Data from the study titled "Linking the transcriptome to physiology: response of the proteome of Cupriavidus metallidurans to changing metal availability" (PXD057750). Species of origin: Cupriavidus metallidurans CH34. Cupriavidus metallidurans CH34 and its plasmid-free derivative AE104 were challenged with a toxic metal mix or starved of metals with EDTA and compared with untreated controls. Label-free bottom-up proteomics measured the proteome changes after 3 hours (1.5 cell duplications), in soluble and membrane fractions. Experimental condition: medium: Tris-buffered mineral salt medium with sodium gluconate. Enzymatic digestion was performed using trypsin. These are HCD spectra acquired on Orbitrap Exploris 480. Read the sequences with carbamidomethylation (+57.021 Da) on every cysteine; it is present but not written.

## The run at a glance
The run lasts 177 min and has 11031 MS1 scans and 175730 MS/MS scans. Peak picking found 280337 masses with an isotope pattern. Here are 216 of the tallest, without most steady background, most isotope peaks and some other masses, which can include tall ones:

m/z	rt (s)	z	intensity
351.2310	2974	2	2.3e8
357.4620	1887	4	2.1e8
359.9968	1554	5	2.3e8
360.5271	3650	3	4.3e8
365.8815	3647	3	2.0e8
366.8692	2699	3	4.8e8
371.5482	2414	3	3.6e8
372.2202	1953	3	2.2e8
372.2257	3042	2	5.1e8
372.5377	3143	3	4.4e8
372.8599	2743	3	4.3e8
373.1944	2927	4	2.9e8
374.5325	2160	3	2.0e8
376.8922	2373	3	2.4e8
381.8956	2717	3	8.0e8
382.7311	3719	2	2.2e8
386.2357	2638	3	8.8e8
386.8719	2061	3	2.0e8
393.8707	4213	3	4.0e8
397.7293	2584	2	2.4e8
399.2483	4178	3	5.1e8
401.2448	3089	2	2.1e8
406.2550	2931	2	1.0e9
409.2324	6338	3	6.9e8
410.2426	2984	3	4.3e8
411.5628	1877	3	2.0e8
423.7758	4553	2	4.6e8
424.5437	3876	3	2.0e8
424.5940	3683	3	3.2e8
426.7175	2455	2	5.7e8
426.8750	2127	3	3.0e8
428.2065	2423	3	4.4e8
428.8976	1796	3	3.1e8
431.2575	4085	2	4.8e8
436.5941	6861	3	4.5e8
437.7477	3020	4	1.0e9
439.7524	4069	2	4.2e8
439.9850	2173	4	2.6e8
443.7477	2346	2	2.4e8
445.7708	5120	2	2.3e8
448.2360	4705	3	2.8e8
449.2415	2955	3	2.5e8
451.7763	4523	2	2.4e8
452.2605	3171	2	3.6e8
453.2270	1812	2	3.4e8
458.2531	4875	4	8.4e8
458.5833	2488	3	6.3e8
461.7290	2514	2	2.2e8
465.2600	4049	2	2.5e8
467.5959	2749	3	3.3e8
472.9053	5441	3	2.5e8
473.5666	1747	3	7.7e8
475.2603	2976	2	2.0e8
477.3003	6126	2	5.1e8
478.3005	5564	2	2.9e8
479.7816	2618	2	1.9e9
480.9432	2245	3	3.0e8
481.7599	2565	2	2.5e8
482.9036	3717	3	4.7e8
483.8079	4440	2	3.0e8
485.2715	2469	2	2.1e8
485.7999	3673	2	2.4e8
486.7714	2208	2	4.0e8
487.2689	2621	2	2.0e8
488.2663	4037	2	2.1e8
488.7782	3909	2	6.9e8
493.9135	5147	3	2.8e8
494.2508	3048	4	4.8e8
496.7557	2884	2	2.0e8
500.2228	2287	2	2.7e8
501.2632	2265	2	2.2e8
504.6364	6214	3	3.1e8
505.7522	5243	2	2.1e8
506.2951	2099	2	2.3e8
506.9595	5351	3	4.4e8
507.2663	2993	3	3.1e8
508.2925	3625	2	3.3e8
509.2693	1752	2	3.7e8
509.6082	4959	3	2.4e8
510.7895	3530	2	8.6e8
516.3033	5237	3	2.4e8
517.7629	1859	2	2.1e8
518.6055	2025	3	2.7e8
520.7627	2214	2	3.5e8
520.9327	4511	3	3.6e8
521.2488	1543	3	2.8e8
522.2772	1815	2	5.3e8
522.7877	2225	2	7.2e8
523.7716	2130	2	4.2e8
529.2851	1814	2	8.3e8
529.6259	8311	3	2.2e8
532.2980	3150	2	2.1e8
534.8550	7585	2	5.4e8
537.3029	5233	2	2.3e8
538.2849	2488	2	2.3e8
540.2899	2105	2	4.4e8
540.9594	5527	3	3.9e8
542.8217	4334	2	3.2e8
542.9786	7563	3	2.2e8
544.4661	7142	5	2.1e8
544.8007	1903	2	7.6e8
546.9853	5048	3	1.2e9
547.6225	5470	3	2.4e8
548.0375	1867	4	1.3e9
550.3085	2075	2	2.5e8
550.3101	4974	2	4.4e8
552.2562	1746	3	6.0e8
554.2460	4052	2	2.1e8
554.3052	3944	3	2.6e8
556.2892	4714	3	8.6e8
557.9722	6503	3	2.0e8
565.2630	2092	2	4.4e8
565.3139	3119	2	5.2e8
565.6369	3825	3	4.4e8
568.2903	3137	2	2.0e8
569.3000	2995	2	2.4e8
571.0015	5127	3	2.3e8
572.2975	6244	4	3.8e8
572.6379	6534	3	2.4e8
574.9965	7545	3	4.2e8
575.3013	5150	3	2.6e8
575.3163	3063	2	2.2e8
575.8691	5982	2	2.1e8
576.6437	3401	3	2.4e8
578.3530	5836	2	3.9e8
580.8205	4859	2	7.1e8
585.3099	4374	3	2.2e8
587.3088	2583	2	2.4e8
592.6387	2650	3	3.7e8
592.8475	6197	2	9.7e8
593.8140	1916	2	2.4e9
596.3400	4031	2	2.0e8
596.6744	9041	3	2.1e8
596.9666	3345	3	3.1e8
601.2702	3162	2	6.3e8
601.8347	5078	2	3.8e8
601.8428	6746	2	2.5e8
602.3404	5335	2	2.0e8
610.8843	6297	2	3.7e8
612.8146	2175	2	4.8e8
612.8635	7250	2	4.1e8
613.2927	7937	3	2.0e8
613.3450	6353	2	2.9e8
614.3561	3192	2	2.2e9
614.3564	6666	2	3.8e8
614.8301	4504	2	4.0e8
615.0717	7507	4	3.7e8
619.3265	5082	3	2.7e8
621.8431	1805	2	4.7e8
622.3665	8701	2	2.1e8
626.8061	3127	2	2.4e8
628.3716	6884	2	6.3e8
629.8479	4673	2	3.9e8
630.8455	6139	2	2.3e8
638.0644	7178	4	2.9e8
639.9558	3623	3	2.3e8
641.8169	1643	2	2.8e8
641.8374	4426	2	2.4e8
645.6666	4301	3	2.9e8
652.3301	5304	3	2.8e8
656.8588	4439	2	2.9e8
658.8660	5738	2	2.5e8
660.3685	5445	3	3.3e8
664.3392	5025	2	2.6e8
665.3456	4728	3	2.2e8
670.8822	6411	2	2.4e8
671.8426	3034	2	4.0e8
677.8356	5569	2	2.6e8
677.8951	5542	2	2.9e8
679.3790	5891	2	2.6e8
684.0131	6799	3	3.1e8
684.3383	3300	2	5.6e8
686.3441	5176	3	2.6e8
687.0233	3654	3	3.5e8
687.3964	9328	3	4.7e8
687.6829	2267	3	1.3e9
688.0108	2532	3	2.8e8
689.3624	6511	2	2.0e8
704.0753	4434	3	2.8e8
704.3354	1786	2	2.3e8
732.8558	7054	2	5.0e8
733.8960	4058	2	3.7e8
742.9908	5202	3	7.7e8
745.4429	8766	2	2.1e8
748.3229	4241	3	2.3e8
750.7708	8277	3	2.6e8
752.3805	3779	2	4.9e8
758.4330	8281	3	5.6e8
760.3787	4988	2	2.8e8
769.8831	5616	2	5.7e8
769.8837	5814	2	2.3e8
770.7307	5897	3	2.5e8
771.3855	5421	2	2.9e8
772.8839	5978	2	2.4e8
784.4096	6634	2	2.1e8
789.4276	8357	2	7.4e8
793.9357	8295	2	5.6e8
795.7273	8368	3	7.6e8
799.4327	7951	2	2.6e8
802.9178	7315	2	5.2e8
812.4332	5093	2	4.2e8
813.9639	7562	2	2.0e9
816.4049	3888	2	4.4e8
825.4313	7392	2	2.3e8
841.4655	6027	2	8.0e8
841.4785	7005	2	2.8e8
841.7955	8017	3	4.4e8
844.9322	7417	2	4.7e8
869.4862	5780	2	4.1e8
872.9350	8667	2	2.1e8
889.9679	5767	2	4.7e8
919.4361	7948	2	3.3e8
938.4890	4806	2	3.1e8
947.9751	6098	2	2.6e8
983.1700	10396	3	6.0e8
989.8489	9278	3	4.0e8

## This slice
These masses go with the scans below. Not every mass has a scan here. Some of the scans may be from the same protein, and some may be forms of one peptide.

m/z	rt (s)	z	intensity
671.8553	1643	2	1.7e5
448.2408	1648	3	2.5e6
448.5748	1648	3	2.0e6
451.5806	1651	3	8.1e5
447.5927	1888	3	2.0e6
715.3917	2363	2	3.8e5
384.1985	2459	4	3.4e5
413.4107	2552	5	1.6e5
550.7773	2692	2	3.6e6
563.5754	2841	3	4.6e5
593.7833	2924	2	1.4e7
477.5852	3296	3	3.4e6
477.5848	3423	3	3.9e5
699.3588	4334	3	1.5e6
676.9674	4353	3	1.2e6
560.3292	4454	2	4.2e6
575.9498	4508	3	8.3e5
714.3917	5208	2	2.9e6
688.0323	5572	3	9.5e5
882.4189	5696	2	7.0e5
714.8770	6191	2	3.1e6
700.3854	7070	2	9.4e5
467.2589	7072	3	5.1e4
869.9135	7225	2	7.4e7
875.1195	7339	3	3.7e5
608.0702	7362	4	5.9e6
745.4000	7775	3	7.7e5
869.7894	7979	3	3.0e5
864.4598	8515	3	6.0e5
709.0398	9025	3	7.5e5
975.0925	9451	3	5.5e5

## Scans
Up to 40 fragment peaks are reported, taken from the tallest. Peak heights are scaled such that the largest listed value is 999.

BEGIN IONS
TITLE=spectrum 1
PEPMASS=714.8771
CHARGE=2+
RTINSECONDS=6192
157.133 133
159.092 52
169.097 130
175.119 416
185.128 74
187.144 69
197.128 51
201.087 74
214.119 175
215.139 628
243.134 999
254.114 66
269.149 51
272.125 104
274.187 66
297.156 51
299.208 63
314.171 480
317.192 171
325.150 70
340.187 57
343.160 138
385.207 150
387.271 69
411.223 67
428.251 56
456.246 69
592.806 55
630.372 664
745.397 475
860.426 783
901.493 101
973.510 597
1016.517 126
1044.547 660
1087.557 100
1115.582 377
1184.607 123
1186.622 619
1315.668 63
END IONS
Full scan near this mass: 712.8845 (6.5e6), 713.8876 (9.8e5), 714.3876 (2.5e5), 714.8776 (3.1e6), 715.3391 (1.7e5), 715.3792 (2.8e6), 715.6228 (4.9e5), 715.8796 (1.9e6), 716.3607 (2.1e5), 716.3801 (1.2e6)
Peak annotations: 157.133 [internal-AI-CO], 159.092 [imm. W], 175.119 [y1], 185.128 [internal-AI], 201.087 [internal-EA], 214.119 [internal-AAA], 215.139 [a2], 243.134 [b2], 254.114 [internal-EAA-H2O], 272.125 [internal-EAA], 274.187 [y2], 314.171 [b3], 343.160 [internal-EAAA], 385.207 [b4], 387.271 [y3], 428.251 [a5], 456.246 [b5], 630.372 [y5], 745.397 [y6], 860.426 [y7], 973.510 [y8], 1044.547 [y9], 1115.582 [y10], 1186.622 [y11], 1315.668 [y12]
Top candidate: LEAAAIDDGWLVR (0.99)
Source protein: Methyltransferase (Rmet_2670, Q1LJY3)

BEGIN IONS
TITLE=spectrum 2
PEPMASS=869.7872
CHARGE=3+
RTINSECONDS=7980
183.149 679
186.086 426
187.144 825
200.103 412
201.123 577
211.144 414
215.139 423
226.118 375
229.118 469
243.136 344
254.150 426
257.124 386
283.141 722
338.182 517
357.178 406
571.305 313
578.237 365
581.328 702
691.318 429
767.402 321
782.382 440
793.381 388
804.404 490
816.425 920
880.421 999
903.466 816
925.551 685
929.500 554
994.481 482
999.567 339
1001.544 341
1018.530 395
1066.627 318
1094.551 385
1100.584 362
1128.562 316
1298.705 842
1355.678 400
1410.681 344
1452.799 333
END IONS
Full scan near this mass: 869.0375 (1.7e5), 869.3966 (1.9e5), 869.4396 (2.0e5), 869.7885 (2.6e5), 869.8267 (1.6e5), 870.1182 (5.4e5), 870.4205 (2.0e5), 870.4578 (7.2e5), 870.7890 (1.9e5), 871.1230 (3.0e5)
Peak annotations: 793.381 [y7], 880.421 [y8], 929.500 [y9-CH4SO], 1066.627 [b10], 1094.551 [y10], 1410.681 [y14]
Top candidate: LKPGVVLDPFMGTGTTLSTALEM(ox)GR (0.60)
Source protein: Methyltransferase (Rmet_2670, Q1LJY3), if the peptide is right

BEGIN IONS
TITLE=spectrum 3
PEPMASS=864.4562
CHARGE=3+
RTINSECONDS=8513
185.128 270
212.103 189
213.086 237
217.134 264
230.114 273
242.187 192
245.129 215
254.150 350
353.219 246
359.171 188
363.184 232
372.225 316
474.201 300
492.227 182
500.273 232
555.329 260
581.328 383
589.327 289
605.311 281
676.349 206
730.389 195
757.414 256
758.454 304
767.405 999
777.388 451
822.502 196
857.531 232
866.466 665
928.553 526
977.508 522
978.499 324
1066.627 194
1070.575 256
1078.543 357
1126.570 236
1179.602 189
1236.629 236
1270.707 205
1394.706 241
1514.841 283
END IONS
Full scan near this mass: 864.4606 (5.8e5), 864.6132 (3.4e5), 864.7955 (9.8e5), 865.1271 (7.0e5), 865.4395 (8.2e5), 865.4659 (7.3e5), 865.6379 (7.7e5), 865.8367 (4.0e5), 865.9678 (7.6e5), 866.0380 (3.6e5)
Peak annotations: 242.187 [b2], 254.150 [internal-PGV], 353.219 [internal-PGVV], 363.184 [y3], 492.227 [y4], 581.328 [internal-PGVVLD], 605.311 [y5], 676.349 [y6], 757.414 [b15 2+], 777.388 [y7], 822.502 [b8], 977.508 [y9], 1066.627 [b10], 1078.543 [y10], 1179.602 [y11], 1236.629 [y12], 1394.706 [y14]
Top candidate: LKPGVVLDPFMGTGTTLSTALEMGR (0.99)
Source protein: Methyltransferase (Rmet_2670, Q1LJY3)

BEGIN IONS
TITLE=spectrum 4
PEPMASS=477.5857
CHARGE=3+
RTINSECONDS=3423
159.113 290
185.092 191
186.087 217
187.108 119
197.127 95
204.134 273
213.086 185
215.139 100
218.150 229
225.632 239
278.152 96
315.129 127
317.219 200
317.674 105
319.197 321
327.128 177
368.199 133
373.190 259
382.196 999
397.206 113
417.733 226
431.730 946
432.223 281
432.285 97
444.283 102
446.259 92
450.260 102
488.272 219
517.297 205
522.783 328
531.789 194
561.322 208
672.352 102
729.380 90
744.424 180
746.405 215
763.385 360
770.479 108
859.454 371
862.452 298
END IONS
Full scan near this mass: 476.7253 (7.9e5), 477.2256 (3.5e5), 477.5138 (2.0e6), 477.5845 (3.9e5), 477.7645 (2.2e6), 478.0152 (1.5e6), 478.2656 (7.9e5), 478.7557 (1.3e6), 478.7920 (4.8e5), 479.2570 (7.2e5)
Peak annotations: 218.150 [y2], 397.206 [b6 2+]
Top candidate: HEYIIHFVSSAK (0.60)
Source protein: Methyltransferase (Rmet_2670, Q1LJY3), if the peptide is right

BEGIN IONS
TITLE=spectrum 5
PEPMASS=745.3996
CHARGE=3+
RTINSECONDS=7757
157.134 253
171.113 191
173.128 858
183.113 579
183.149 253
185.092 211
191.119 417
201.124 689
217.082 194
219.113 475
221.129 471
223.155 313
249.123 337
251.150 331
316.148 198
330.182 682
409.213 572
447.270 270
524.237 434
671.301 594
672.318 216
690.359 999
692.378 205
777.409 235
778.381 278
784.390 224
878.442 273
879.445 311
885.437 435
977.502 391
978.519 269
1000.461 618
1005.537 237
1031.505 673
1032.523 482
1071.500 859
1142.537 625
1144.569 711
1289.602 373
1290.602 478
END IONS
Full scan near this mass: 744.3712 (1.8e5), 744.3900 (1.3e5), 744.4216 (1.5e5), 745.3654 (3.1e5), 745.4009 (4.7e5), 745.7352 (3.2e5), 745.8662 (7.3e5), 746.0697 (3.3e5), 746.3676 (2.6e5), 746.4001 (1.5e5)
Peak annotations: 223.155 [a2], 251.150 [b2], 330.182 [b6 2+], 409.213 [b8 2+], 447.270 [b4], 690.359 [y5], 878.442 [y7], 977.502 [y8], 1031.505 [b10]
Top candidate: HIPVPDASVDLIVTSPPYWK (0.90)
Source protein: Methyltransferase (Rmet_2670, Q1LJY3)
Looks chimeric with: VTFAADTLFDFDK (2+, m/z 745.36): 201.124 [b2], 524.237 [y4], 671.301 [y5], 784.390 [y6], 885.437 [y7], 1000.461 [y8], 1071.500 [y9], 1142.537 [y10], 1289.602 [y11]

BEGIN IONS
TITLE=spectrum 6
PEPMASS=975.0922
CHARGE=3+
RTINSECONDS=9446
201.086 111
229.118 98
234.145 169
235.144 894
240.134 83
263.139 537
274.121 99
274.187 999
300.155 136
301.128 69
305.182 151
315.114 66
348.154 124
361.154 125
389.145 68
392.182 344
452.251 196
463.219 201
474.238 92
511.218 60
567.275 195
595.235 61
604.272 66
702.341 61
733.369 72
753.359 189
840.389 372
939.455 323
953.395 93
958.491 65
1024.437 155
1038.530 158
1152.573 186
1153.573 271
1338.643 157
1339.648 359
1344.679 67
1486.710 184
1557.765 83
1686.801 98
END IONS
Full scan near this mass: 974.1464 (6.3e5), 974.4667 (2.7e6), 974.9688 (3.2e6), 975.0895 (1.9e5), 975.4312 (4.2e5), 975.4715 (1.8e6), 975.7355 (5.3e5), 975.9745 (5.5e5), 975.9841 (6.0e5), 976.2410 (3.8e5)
Peak annotations: 595.235 [y4], 953.395 [b9], 1024.437 [y8]
Top candidate: DYGFDGQIGQESTPAAYVANMIECMR (0.60)
Source protein: Methyltransferase (Rmet_2670, Q1LJY3), if the peptide is right
Looks chimeric with: YVEAFWNVVSWDFASK (2+, m/z 974.47): 234.145 [y2], 263.139 [b2], 305.182 [y3], 392.182 [b3], 452.251 [y4], 463.219 [b4], 567.275 [y5], 753.359 [y6], 840.389 [y7], 939.455 [y8], 1038.530 [y9], 1152.573 [y10], 1338.643 [y11]

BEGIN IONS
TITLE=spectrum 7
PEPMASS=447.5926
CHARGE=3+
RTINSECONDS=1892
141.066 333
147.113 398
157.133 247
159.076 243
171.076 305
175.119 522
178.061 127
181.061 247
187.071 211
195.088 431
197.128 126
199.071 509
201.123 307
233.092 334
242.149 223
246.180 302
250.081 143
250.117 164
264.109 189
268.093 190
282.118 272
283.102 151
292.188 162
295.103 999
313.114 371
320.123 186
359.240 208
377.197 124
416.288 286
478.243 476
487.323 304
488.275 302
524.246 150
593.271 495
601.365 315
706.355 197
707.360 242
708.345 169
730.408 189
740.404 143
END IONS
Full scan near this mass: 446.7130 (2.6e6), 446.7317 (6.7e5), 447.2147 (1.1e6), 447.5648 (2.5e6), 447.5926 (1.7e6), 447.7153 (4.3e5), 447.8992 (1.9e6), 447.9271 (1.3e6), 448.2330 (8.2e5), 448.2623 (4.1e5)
Peak annotations: 175.119 [y1], 359.240 [y3], 601.365 [y5], 730.408 [y6], 740.404 [b7]
Top candidate: RKPSAAELELAR (0.90)
Source protein: Uncharacterized protein (Rmet_1413, Q1LNI0)

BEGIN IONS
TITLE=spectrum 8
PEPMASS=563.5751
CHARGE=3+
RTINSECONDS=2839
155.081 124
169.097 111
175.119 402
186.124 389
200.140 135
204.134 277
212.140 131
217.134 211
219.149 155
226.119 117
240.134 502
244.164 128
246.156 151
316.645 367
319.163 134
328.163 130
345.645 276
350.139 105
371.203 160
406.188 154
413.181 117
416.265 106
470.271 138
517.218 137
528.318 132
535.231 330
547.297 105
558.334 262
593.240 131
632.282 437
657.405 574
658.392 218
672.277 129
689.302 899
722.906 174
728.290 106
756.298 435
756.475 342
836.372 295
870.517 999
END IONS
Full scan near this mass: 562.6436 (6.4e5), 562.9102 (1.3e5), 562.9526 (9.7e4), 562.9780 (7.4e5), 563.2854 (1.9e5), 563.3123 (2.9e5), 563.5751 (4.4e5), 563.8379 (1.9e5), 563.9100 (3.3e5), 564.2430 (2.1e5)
Peak annotations: 155.081 [b2], 175.119 [y1], 246.156 [y2], 316.645 [y5 2+], 406.188 [y3], 517.218 [y4-H2O], 535.231 [y4], 593.240 [b6], 632.282 [y5], 672.277 [y6-NH3], 689.302 [y6], 756.298 [b7], 836.372 [y7]
Top candidate: GPDGHEYPFGPECAR (0.99)
Source protein: Uncharacterized protein (Rmet_1413, Q1LNI0)

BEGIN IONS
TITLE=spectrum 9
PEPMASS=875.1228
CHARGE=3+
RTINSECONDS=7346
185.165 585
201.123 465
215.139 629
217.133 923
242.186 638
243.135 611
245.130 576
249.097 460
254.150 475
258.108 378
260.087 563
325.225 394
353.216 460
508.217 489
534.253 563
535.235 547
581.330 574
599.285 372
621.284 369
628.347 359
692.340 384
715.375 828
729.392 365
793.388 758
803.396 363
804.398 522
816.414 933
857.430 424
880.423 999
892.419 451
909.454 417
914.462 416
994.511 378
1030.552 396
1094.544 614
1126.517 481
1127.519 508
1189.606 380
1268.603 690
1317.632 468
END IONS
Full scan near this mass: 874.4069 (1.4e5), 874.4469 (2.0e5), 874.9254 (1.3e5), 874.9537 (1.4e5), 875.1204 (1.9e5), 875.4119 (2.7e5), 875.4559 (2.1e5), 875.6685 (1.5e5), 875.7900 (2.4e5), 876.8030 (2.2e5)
Peak annotations: 242.186 [b2], 254.150 [internal-PGV], 353.216 [internal-PGVV], 508.217 [y4], 581.330 [internal-PGVVLD], 692.340 [y6], 729.392 [y7-CH4SO], 793.388 [y7], 880.423 [y8], 892.419 [y17-H2O 2+], 1030.552 [y10-CH4SO], 1094.544 [y10]
Top candidate: LKPGVVLDPFM(ox)GTGTTLSTALEM(ox)GR (0.90)
Source protein: Methyltransferase (Rmet_2670, Q1LJY3)

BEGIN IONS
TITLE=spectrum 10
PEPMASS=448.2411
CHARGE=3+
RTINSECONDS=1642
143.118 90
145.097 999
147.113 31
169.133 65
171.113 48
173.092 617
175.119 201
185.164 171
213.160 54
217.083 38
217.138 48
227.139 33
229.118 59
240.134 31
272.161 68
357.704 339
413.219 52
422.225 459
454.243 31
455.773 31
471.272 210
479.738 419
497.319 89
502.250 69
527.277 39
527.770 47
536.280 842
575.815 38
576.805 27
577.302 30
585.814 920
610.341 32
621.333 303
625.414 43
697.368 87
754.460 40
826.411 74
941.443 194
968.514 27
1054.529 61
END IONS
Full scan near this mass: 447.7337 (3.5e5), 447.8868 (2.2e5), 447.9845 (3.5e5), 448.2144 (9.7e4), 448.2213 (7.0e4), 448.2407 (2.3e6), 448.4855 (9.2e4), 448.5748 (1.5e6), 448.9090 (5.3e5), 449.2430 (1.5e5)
Peak annotations: 143.118 [internal-AV-CO], 145.097 [a2], 171.113 [internal-AV], 173.092 [b2], 175.119 [y1], 185.164 [internal-VL-CO], 213.160 [internal-VL], 217.083 [internal-ES], 229.118 [internal-LD], 272.161 [b3], 357.704 [y6 2+], 413.219 [y7-H2O 2+], 422.225 [y7 2+], 454.243 [y4-NH3], 471.272 [y4], 479.738 [y8 2+], 527.277 [y9-H2O 2+], 527.770 [y9-NH3 2+], 536.280 [y9 2+], 576.805 [y10-H2O 2+], 577.302 [y10-NH3 2+], 585.814 [y10 2+], 610.341 [y5-NH3], 621.333 [y11 2+], 697.368 [y6-NH3], 826.411 [y7-NH3], 941.443 [y8-NH3], 1054.529 [y9-NH3]
Top candidate: TAVLDESRPQAR (0.99)
Source protein: Methyltransferase (Rmet_2670, Q1LJY3)

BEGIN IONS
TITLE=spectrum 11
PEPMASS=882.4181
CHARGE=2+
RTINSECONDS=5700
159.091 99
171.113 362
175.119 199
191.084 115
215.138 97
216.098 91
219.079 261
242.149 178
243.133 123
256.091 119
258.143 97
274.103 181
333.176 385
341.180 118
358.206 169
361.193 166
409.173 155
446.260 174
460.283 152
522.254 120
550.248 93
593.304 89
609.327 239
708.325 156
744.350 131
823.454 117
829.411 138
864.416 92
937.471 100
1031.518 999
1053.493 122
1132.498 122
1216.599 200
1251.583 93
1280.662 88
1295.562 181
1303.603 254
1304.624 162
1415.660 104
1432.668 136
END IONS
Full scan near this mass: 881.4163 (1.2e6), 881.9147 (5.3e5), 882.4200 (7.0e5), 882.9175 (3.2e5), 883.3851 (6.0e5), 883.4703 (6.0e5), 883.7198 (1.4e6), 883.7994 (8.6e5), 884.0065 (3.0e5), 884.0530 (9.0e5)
Peak annotations: 175.119 [y1], 191.084 [a2], 219.079 [b2], 256.091 [internal-ESG-H2O], 274.103 [internal-ESG], 460.283 [y4], 708.325 [y13-NH3 2+], 1031.518 [y9], 1216.599 [y11], 1432.668 [y13]
Top candidate: SMLESGQPEVMDALTR (0.90)
Source protein: DNA-binding transcriptional regulator NtrC (glnG, Q1LLN8)

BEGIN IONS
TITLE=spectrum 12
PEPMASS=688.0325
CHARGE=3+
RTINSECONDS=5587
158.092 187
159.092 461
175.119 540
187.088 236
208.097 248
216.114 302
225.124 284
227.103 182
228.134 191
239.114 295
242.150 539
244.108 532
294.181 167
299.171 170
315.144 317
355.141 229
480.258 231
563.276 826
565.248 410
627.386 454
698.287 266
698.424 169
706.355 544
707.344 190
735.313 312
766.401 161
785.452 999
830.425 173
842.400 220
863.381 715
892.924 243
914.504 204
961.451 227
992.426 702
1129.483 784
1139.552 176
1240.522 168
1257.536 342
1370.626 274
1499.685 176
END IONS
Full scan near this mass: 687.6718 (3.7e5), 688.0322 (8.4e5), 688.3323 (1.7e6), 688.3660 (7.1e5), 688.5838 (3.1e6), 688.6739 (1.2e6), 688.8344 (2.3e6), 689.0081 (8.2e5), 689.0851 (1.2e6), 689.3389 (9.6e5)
Peak annotations: 158.092 [y1-NH3], 175.119 [y1], 627.386 [y5], 698.424 [y6], 785.452 [y7], 830.425 [b8]
Top candidate: TTKPESSVFSNVSAPELLR (0.90)
Source protein: Methyltransferase (Rmet_2670, Q1LJY3)

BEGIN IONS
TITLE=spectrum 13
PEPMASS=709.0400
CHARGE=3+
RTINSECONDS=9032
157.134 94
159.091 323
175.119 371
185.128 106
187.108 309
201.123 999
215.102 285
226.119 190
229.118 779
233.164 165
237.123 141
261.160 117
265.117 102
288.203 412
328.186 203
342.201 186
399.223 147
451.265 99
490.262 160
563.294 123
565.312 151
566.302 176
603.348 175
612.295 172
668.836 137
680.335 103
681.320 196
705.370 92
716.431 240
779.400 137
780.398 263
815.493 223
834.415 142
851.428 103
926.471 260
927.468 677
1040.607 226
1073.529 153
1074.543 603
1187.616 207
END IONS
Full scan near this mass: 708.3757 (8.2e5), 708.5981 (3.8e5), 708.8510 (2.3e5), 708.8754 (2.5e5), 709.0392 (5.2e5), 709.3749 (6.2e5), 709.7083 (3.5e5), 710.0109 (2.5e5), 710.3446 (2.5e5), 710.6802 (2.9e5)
Peak annotations: 175.119 [y1], 187.108 [a2], 215.102 [b2], 237.123 [y4-NH3 2+], 288.203 [y2], 328.186 [b3], 399.223 [b4], 490.262 [y4], 603.348 [y5], 716.431 [y6], 815.493 [y7], 1040.607 [y9]
Top candidate: DVLAALEEDEPQVLISDIR (0.99)
Source protein: DNA-binding transcriptional regulator NtrC (glnG, Q1LLN8)
Looks chimeric with: DILFFVDNIYR (2+, m/z 707.87): 229.118 [b2], 342.201 [b3], 451.265 [y3], 565.312 [y4], 680.335 [y5], 779.400 [y6], 926.471 [y7]

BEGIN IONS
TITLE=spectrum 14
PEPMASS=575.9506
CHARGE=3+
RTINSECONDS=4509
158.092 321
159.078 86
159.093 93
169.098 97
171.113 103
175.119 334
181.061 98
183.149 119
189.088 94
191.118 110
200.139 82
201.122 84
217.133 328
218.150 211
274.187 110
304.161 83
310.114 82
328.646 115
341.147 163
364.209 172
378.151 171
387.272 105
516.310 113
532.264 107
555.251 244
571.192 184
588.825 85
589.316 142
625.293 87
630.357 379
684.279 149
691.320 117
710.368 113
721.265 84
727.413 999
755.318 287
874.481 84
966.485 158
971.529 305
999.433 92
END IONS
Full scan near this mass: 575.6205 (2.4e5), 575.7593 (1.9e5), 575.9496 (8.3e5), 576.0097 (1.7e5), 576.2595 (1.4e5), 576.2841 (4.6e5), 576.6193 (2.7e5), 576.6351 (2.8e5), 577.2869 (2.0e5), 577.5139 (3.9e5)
Peak annotations: 158.092 [y1-NH3], 169.098 [internal-AP], 175.119 [y1], 274.187 [y2], 310.114 [internal-GDH], 341.147 [internal-PNE], 364.209 [y6 2+], 387.272 [y3], 516.310 [y4], 571.192 [b5], 630.357 [y5], 684.279 [b6], 691.320 [b7-CH4SO], 727.413 [y6], 755.318 [b7], 874.481 [y7], 971.529 [y8], 999.433 [b9]
Top candidate: NM(ox)GDHLAPFPNEIVR (0.99)
Source protein: Methyltransferase (Rmet_2670, Q1LJY3)

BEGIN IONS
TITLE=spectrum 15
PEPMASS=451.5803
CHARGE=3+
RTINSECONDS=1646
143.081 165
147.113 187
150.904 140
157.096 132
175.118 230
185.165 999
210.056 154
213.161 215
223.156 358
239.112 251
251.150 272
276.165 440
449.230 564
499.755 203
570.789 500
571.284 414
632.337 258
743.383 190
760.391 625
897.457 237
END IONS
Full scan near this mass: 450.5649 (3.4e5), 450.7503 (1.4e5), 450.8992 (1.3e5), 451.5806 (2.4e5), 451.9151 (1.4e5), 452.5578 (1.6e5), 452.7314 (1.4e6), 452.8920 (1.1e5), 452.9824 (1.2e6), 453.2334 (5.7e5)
Peak annotations: 143.081 [internal-AA], 175.118 [y1], 185.165 [a2], 213.161 [b2], 239.112 [internal-TH], 276.165 [y2], 449.230 [y7 2+], 499.755 [y8 2+], 570.789 [y10 2+], 632.337 [y5], 760.391 [y6], 897.457 [y7]
Top candidate: VIAATHQNLETR (0.99)
Source protein: DNA-binding transcriptional regulator NtrC (glnG, Q1LLN8)

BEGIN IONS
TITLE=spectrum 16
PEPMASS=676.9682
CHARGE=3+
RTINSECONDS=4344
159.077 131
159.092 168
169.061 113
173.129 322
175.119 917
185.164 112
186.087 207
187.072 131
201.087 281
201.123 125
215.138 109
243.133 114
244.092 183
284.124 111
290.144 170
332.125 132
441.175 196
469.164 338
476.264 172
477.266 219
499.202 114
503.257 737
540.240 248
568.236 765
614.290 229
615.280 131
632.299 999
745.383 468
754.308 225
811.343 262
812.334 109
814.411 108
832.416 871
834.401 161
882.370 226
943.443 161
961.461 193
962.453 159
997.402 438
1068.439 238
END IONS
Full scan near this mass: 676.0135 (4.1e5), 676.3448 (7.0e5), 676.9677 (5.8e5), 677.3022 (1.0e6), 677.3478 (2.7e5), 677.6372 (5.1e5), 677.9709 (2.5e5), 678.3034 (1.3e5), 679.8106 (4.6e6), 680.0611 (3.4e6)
Peak annotations: 159.077 [internal-AD-CO], 159.092 [imm. W], 173.129 [internal-SL-CO], 175.119 [y1], 187.072 [internal-AD], 201.087 [internal-AE], 201.123 [internal-SL], 215.138 [internal-LE-CO], 243.133 [internal-LE], 244.092 [internal-EN], 290.144 [y2], 441.175 [a4], 469.164 [b4], 499.202 [b9 2+], 503.257 [y4], 540.240 [a5], 568.236 [b5], 614.290 [y5-H2O], 615.280 [y5-NH3], 632.299 [y5], 745.383 [y6], 754.308 [b6], 811.343 [b7], 812.334 [b15-NH3 2+], 814.411 [y7-H2O], 832.416 [y7], 882.370 [b8], 943.443 [y8-H2O], 961.461 [y8], 997.402 [b9], 1068.439 [b10]
Top candidate: TDDHVWGADAESLENVDR (0.99)
Source protein: Methyltransferase (Rmet_2670, Q1LJY3)

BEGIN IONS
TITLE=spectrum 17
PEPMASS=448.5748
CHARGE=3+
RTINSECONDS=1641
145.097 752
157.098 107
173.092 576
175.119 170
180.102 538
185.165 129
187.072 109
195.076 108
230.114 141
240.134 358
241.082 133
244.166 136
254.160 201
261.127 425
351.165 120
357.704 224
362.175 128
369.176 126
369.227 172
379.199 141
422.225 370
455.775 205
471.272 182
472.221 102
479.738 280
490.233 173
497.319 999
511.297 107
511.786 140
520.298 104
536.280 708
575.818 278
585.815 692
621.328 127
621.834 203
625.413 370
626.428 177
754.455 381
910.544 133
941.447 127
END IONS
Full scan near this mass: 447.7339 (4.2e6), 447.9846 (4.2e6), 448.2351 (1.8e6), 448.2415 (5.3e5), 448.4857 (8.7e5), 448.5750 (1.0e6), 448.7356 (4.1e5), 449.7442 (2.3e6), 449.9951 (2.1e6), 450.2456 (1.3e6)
Peak annotations: 145.097 [a2], 173.092 [b2], 175.119 [y1], 244.166 [a3], 254.160 [internal-RP], 357.704 [y6 2+], 422.225 [y7 2+], 471.272 [y4], 479.738 [y8 2+], 536.280 [y9 2+], 585.815 [y10 2+], 621.328 [y11 2+], 621.834 [y11 2+ isotope], 941.447 [y8-NH3]
Top candidate: TAVLDESRPQAR via the M+1 peak (0.99)
Source protein: Methyltransferase (Rmet_2670, Q1LJY3)

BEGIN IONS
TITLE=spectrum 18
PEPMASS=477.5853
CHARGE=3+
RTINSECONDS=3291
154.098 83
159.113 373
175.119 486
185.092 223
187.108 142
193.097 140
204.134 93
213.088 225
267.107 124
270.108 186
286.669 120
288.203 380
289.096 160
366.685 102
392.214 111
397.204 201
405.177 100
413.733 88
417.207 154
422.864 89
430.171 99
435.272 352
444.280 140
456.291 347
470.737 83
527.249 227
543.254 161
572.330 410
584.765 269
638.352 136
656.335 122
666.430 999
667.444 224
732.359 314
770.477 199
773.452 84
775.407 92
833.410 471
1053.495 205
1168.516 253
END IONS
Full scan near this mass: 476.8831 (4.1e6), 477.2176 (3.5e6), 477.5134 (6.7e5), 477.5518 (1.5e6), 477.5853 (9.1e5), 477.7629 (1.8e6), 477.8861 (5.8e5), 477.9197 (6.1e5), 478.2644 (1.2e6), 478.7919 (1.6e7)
Peak annotations: 267.107 [b2], 392.214 [y4], 397.204 [b6 2+], 430.171 [b3], 470.737 [b7 2+], 543.254 [b4], 638.352 [y6], 656.335 [b5], 775.407 [y7]
Top candidate: HEYIIHFVSSAK (0.90)
Source protein: Methyltransferase (Rmet_2670, Q1LJY3)

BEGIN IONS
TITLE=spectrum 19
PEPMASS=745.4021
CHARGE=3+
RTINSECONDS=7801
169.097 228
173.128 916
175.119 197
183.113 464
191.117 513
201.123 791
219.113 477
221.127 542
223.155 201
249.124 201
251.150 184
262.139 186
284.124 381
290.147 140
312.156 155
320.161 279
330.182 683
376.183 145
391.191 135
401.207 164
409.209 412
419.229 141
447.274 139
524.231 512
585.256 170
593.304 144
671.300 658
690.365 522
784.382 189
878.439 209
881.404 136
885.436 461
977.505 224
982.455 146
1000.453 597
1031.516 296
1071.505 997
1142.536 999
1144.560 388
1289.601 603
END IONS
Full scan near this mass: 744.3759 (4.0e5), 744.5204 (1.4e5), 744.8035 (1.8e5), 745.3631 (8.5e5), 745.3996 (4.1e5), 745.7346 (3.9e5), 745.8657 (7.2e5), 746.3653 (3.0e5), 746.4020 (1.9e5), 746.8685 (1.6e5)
The same precursor as scan 5. Shared peaks include scan 5's b2, b4, b6 2+, b8 2+, b10, y5, y7 and y8.
Peak annotations: 223.155 [a2], 251.150 [b2], 284.124 [internal-PDA], 312.156 [internal-VPD], 330.182 [b6 2+], 409.209 [b8 2+], 447.274 [b4], 593.304 [y4], 690.365 [y5], 878.439 [y7], 977.505 [y8], 1031.516 [b10]
Top candidate: HIPVPDASVDLIVTSPPYWK (0.90)
Source protein: Methyltransferase (Rmet_2670, Q1LJY3)
Looks chimeric with: VTFAADTLFDFDK (2+, m/z 745.37): 201.123 [b2], 262.139 [y2], 419.229 [b4], 524.231 [y4], 671.300 [y5], 784.382 [y6], 885.436 [y7], 1071.505 [y9], 1142.536 [y10], 1289.601 [y11]

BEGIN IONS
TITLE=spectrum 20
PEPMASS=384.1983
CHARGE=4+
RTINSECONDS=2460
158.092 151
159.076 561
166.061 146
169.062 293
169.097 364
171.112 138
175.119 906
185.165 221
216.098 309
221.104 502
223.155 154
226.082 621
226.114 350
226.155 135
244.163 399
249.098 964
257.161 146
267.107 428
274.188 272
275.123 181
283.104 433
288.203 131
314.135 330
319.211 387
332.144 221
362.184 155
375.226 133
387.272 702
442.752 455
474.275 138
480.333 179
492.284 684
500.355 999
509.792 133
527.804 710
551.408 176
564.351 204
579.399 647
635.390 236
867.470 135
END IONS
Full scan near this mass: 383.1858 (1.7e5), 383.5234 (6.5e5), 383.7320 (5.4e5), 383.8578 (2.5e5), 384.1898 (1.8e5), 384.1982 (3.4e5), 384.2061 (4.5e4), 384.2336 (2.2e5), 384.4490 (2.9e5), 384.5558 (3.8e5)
Peak annotations: 158.092 [y1-NH3], 175.119 [y1], 275.123 [b2], 288.203 [y2], 314.135 [b3-H2O], 332.144 [b3], 564.351 [y4], 635.390 [y5]
Top candidate: HHGFPEGHAYILR (0.99)
Source protein: Uncharacterized protein (Rmet_1413, Q1LNI0)

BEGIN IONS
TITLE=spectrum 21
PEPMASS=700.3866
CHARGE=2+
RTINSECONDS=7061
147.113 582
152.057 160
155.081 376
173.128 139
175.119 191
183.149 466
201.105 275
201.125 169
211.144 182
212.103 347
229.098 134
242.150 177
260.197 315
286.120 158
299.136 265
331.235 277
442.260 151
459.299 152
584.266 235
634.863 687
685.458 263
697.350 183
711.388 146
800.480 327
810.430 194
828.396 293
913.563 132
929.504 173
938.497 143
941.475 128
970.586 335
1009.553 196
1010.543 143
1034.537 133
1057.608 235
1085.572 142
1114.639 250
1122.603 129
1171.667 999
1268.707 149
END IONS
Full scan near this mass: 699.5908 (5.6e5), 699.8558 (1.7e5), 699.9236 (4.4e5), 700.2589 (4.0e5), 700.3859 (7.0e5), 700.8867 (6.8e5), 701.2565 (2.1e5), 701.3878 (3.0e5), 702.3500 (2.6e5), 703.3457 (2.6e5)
Peak annotations: 147.113 [y1], 155.081 [internal-PG], 201.105 [a2], 212.103 [internal-PGG], 229.098 [b2], 242.150 [internal-LQ], 260.197 [y2], 286.120 [b3], 299.136 [internal-PGGS], 331.235 [y3], 442.260 [y4-NH3], 459.299 [y4], 634.863 [y13 2+], 685.458 [y6], 800.480 [y7], 828.396 [b9], 913.563 [y8], 941.475 [b10], 970.586 [y9], 1057.608 [y10], 1114.639 [y11], 1171.667 [y12], 1268.707 [y13]
Top candidate: MPGGSGLDLLQAIK (0.99)
Source protein: DNA-binding transcriptional regulator NtrC (glnG, Q1LLN8)

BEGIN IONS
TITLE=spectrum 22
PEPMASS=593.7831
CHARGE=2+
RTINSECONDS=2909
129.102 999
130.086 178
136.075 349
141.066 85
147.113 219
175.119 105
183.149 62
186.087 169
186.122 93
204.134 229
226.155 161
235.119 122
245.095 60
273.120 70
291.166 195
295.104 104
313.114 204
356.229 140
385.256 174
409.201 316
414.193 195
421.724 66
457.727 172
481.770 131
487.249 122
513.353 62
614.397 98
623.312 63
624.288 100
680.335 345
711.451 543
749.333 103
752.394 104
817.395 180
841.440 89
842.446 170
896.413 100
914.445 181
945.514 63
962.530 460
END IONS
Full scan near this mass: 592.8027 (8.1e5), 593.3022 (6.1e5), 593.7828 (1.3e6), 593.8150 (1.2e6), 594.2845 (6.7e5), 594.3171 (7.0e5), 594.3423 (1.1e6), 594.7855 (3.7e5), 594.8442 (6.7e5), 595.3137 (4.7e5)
Peak annotations: 129.102 [y1-H2O], 130.086 [y1-NH3], 147.113 [y1], 186.122 [y2-H2O], 204.134 [y2], 291.166 [y3], 896.413 [b8]
Top candidate: FGIAFCEASGK (0.50)
Source protein: Adenosine specific kinase (Rmet_5336, Q1LCD1), if the peptide is right

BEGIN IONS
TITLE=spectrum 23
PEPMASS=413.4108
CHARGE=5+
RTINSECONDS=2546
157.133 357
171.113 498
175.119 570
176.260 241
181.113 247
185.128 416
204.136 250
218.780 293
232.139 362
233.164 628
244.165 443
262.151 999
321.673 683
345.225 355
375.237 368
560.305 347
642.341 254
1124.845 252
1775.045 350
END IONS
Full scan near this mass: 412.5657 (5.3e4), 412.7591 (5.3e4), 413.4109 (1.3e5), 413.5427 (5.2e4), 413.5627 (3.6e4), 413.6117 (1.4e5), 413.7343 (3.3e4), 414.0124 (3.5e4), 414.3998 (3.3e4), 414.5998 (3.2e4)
Peak annotations: -
Top candidate: no reliable match

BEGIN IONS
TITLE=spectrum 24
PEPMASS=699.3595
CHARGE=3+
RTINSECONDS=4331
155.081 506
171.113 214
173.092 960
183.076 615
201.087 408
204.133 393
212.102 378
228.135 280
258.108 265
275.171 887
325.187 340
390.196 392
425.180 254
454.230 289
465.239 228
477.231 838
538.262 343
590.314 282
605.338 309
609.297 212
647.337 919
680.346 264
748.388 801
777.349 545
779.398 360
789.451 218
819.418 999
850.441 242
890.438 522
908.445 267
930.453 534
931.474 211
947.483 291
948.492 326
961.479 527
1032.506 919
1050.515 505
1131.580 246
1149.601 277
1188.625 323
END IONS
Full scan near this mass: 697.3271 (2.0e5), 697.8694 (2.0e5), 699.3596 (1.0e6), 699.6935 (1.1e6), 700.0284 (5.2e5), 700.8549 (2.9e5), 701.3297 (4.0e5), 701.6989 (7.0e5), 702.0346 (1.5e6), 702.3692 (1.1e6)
Peak annotations: 171.113 [internal-GL], 173.092 [a2], 183.076 [b2-H2O], 201.087 [b2], 204.133 [y2], 228.135 [internal-VQ], 258.108 [b3], 275.171 [y3], 390.196 [y4], 425.180 [internal-TDAH], 454.230 [b5-H2O], 465.239 [y10-H2O 2+], 477.231 [y5], 590.314 [y6], 647.337 [y7], 748.388 [y8], 777.349 [b8-H2O], 819.418 [y9], 890.438 [b9-H2O], 908.445 [b9], 930.453 [y10-NH3], 947.483 [y10], 948.492 [y20 2+], 961.479 [b10-H2O], 1032.506 [b11-H2O], 1050.515 [b11], 1131.580 [b12-H2O], 1149.601 [b12], 1188.625 [y13]
Top candidate: EAGLTDAHIAAVQATGISDAGK (0.99)
Source protein: Methyltransferase (Rmet_2670, Q1LJY3)

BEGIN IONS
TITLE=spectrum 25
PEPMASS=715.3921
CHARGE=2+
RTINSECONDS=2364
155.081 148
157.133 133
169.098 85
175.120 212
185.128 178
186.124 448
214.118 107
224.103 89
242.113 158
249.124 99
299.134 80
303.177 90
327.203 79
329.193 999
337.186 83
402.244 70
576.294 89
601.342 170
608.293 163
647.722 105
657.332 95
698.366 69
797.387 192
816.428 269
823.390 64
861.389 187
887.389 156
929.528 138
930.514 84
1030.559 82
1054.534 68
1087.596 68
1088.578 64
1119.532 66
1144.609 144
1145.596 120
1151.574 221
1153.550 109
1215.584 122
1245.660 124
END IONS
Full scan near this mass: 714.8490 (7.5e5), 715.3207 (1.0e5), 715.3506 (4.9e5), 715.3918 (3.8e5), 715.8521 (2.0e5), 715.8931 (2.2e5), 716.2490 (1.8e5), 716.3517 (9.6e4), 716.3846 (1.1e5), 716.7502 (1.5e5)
Peak annotations: 157.133 [a2], 175.120 [y1], 185.128 [b2], 303.177 [y2], 402.244 [y3], 601.342 [y5], 698.366 [y6-NH3], 816.428 [y7], 929.528 [y8], 1030.559 [y9], 1087.596 [y10], 1144.609 [y11], 1245.660 [y12]
Top candidate: IATGGTLTNAQVQR (0.99)
Source protein: Uncharacterized protein (Rmet_1413, Q1LNI0)

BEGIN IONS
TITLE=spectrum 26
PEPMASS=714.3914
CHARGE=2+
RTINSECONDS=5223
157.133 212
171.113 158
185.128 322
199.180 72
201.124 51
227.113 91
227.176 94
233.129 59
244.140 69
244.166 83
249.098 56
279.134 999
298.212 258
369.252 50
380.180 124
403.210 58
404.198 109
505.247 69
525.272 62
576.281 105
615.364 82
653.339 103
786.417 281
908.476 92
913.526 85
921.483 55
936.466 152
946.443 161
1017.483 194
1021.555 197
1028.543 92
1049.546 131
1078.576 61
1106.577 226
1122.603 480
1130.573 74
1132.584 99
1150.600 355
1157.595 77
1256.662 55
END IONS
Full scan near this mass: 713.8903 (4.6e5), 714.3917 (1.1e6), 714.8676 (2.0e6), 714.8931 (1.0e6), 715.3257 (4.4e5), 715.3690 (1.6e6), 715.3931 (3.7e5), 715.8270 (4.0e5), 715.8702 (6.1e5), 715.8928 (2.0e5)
Peak annotations: 157.133 [a2], 185.128 [b2], 244.166 [y2], 298.212 [b3], 404.198 [y3], 505.247 [y4], 576.281 [y5], 786.417 [y7], 946.443 [y8], 1017.483 [y9], 1130.573 [y10]
Top candidate: AILLACPIATCPK (0.99)
Source protein: Methyltransferase (Rmet_2670, Q1LJY3)

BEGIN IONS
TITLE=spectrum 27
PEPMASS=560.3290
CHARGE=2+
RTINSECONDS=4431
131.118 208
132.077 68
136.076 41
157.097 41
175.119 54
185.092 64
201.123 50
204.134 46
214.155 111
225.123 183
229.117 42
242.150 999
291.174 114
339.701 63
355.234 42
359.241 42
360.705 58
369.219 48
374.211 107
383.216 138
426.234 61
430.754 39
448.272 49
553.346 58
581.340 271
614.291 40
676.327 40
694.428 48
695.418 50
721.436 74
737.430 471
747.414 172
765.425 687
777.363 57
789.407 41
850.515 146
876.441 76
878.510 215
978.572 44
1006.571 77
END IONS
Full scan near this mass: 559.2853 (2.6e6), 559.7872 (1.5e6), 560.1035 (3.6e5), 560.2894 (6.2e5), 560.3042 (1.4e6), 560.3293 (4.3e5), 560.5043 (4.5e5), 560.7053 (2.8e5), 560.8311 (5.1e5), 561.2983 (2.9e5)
Peak annotations: -
Top candidate: not identified

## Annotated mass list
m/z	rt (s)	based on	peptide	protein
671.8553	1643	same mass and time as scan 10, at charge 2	TAVLDESRPQAR	Methyltransferase (Q1LJY3)
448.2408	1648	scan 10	TAVLDESRPQAR	Methyltransferase (Q1LJY3)
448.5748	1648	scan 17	TAVLDESRPQAR via the M+1 peak	Methyltransferase (Q1LJY3)
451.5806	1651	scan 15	VIAATHQNLETR	glnG
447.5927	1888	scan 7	RKPSAAELELAR	Uncharacterized protein (Q1LNI0)
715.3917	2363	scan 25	IATGGTLTNAQVQR	Uncharacterized protein (Q1LNI0)
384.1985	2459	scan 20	HHGFPEGHAYILR	Uncharacterized protein (Q1LNI0)
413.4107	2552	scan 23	not assigned	-
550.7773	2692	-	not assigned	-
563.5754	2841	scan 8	GPDGHEYPFGPECAR	Uncharacterized protein (Q1LNI0)
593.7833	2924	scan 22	FGIAFCEASGK (uncertain)	Adenosine specific kinase (Q1LCD1), if the peptide is right
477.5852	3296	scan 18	HEYIIHFVSSAK	Methyltransferase (Q1LJY3)
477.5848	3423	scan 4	HEYIIHFVSSAK (uncertain)	Methyltransferase (Q1LJY3), if the peptide is right
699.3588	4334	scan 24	EAGLTDAHIAAVQATGISDAGK	Methyltransferase (Q1LJY3)
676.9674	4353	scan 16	TDDHVWGADAESLENVDR	Methyltransferase (Q1LJY3)
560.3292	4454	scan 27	not assigned	-
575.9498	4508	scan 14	NM(ox)GDHLAPFPNEIVR	Methyltransferase (Q1LJY3)
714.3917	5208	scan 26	AILLACPIATCPK	Methyltransferase (Q1LJY3)
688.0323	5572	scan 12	TTKPESSVFSNVSAPELLR	Methyltransferase (Q1LJY3)
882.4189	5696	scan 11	SMLESGQPEVMDALTR	glnG
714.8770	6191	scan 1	LEAAAIDDGWLVR	Methyltransferase (Q1LJY3)
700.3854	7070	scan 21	MPGGSGLDLLQAIK	glnG
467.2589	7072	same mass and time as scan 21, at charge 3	MPGGSGLDLLQAIK	glnG
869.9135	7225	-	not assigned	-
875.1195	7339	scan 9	LKPGVVLDPFM(ox)GTGTTLSTALEM(ox)GR	Methyltransferase (Q1LJY3)
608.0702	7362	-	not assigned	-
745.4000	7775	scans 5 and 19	HIPVPDASVDLIVTSPPYWK	Methyltransferase (Q1LJY3)
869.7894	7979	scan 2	LKPGVVLDPFMGTGTTLSTALEM(ox)GR (uncertain)	Methyltransferase (Q1LJY3), if the peptide is right
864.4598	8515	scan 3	LKPGVVLDPFMGTGTTLSTALEMGR	Methyltransferase (Q1LJY3)
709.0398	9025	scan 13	DVLAALEEDEPQVLISDIR	glnG
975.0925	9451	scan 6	DYGFDGQIGQESTPAAYVANMIECMR (uncertain)	Methyltransferase (Q1LJY3), if the peptide is right

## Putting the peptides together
- Scans 1, 3, 5, 9, 10, 12, 14, 16, 17, 18, 19, 24 and 26: 10 peptides of Methyltransferase (Rmet_2670, Q1LJY3). These scans cover residues 3-21, 28-47, 107-119, 142-153, 182-196, 198-210, 222-233, 241-262, 314-338 and 349-366 of its 388 residues. Scans 2, 4 and 6 may belong here too.
- Scans 7, 8, 20 and 25: 4 peptides of Uncharacterized protein (Rmet_1413, Q1LNI0). These scans cover residues 34-61, 95-106 and 143-156 of its 245 residues.
- Scans 11, 13, 15 and 21: 4 peptides of DNA-binding transcriptional regulator NtrC (glnG, Q1LLN8). These scans cover residues 45-77, 281-292 and 471-486 of its 528 residues.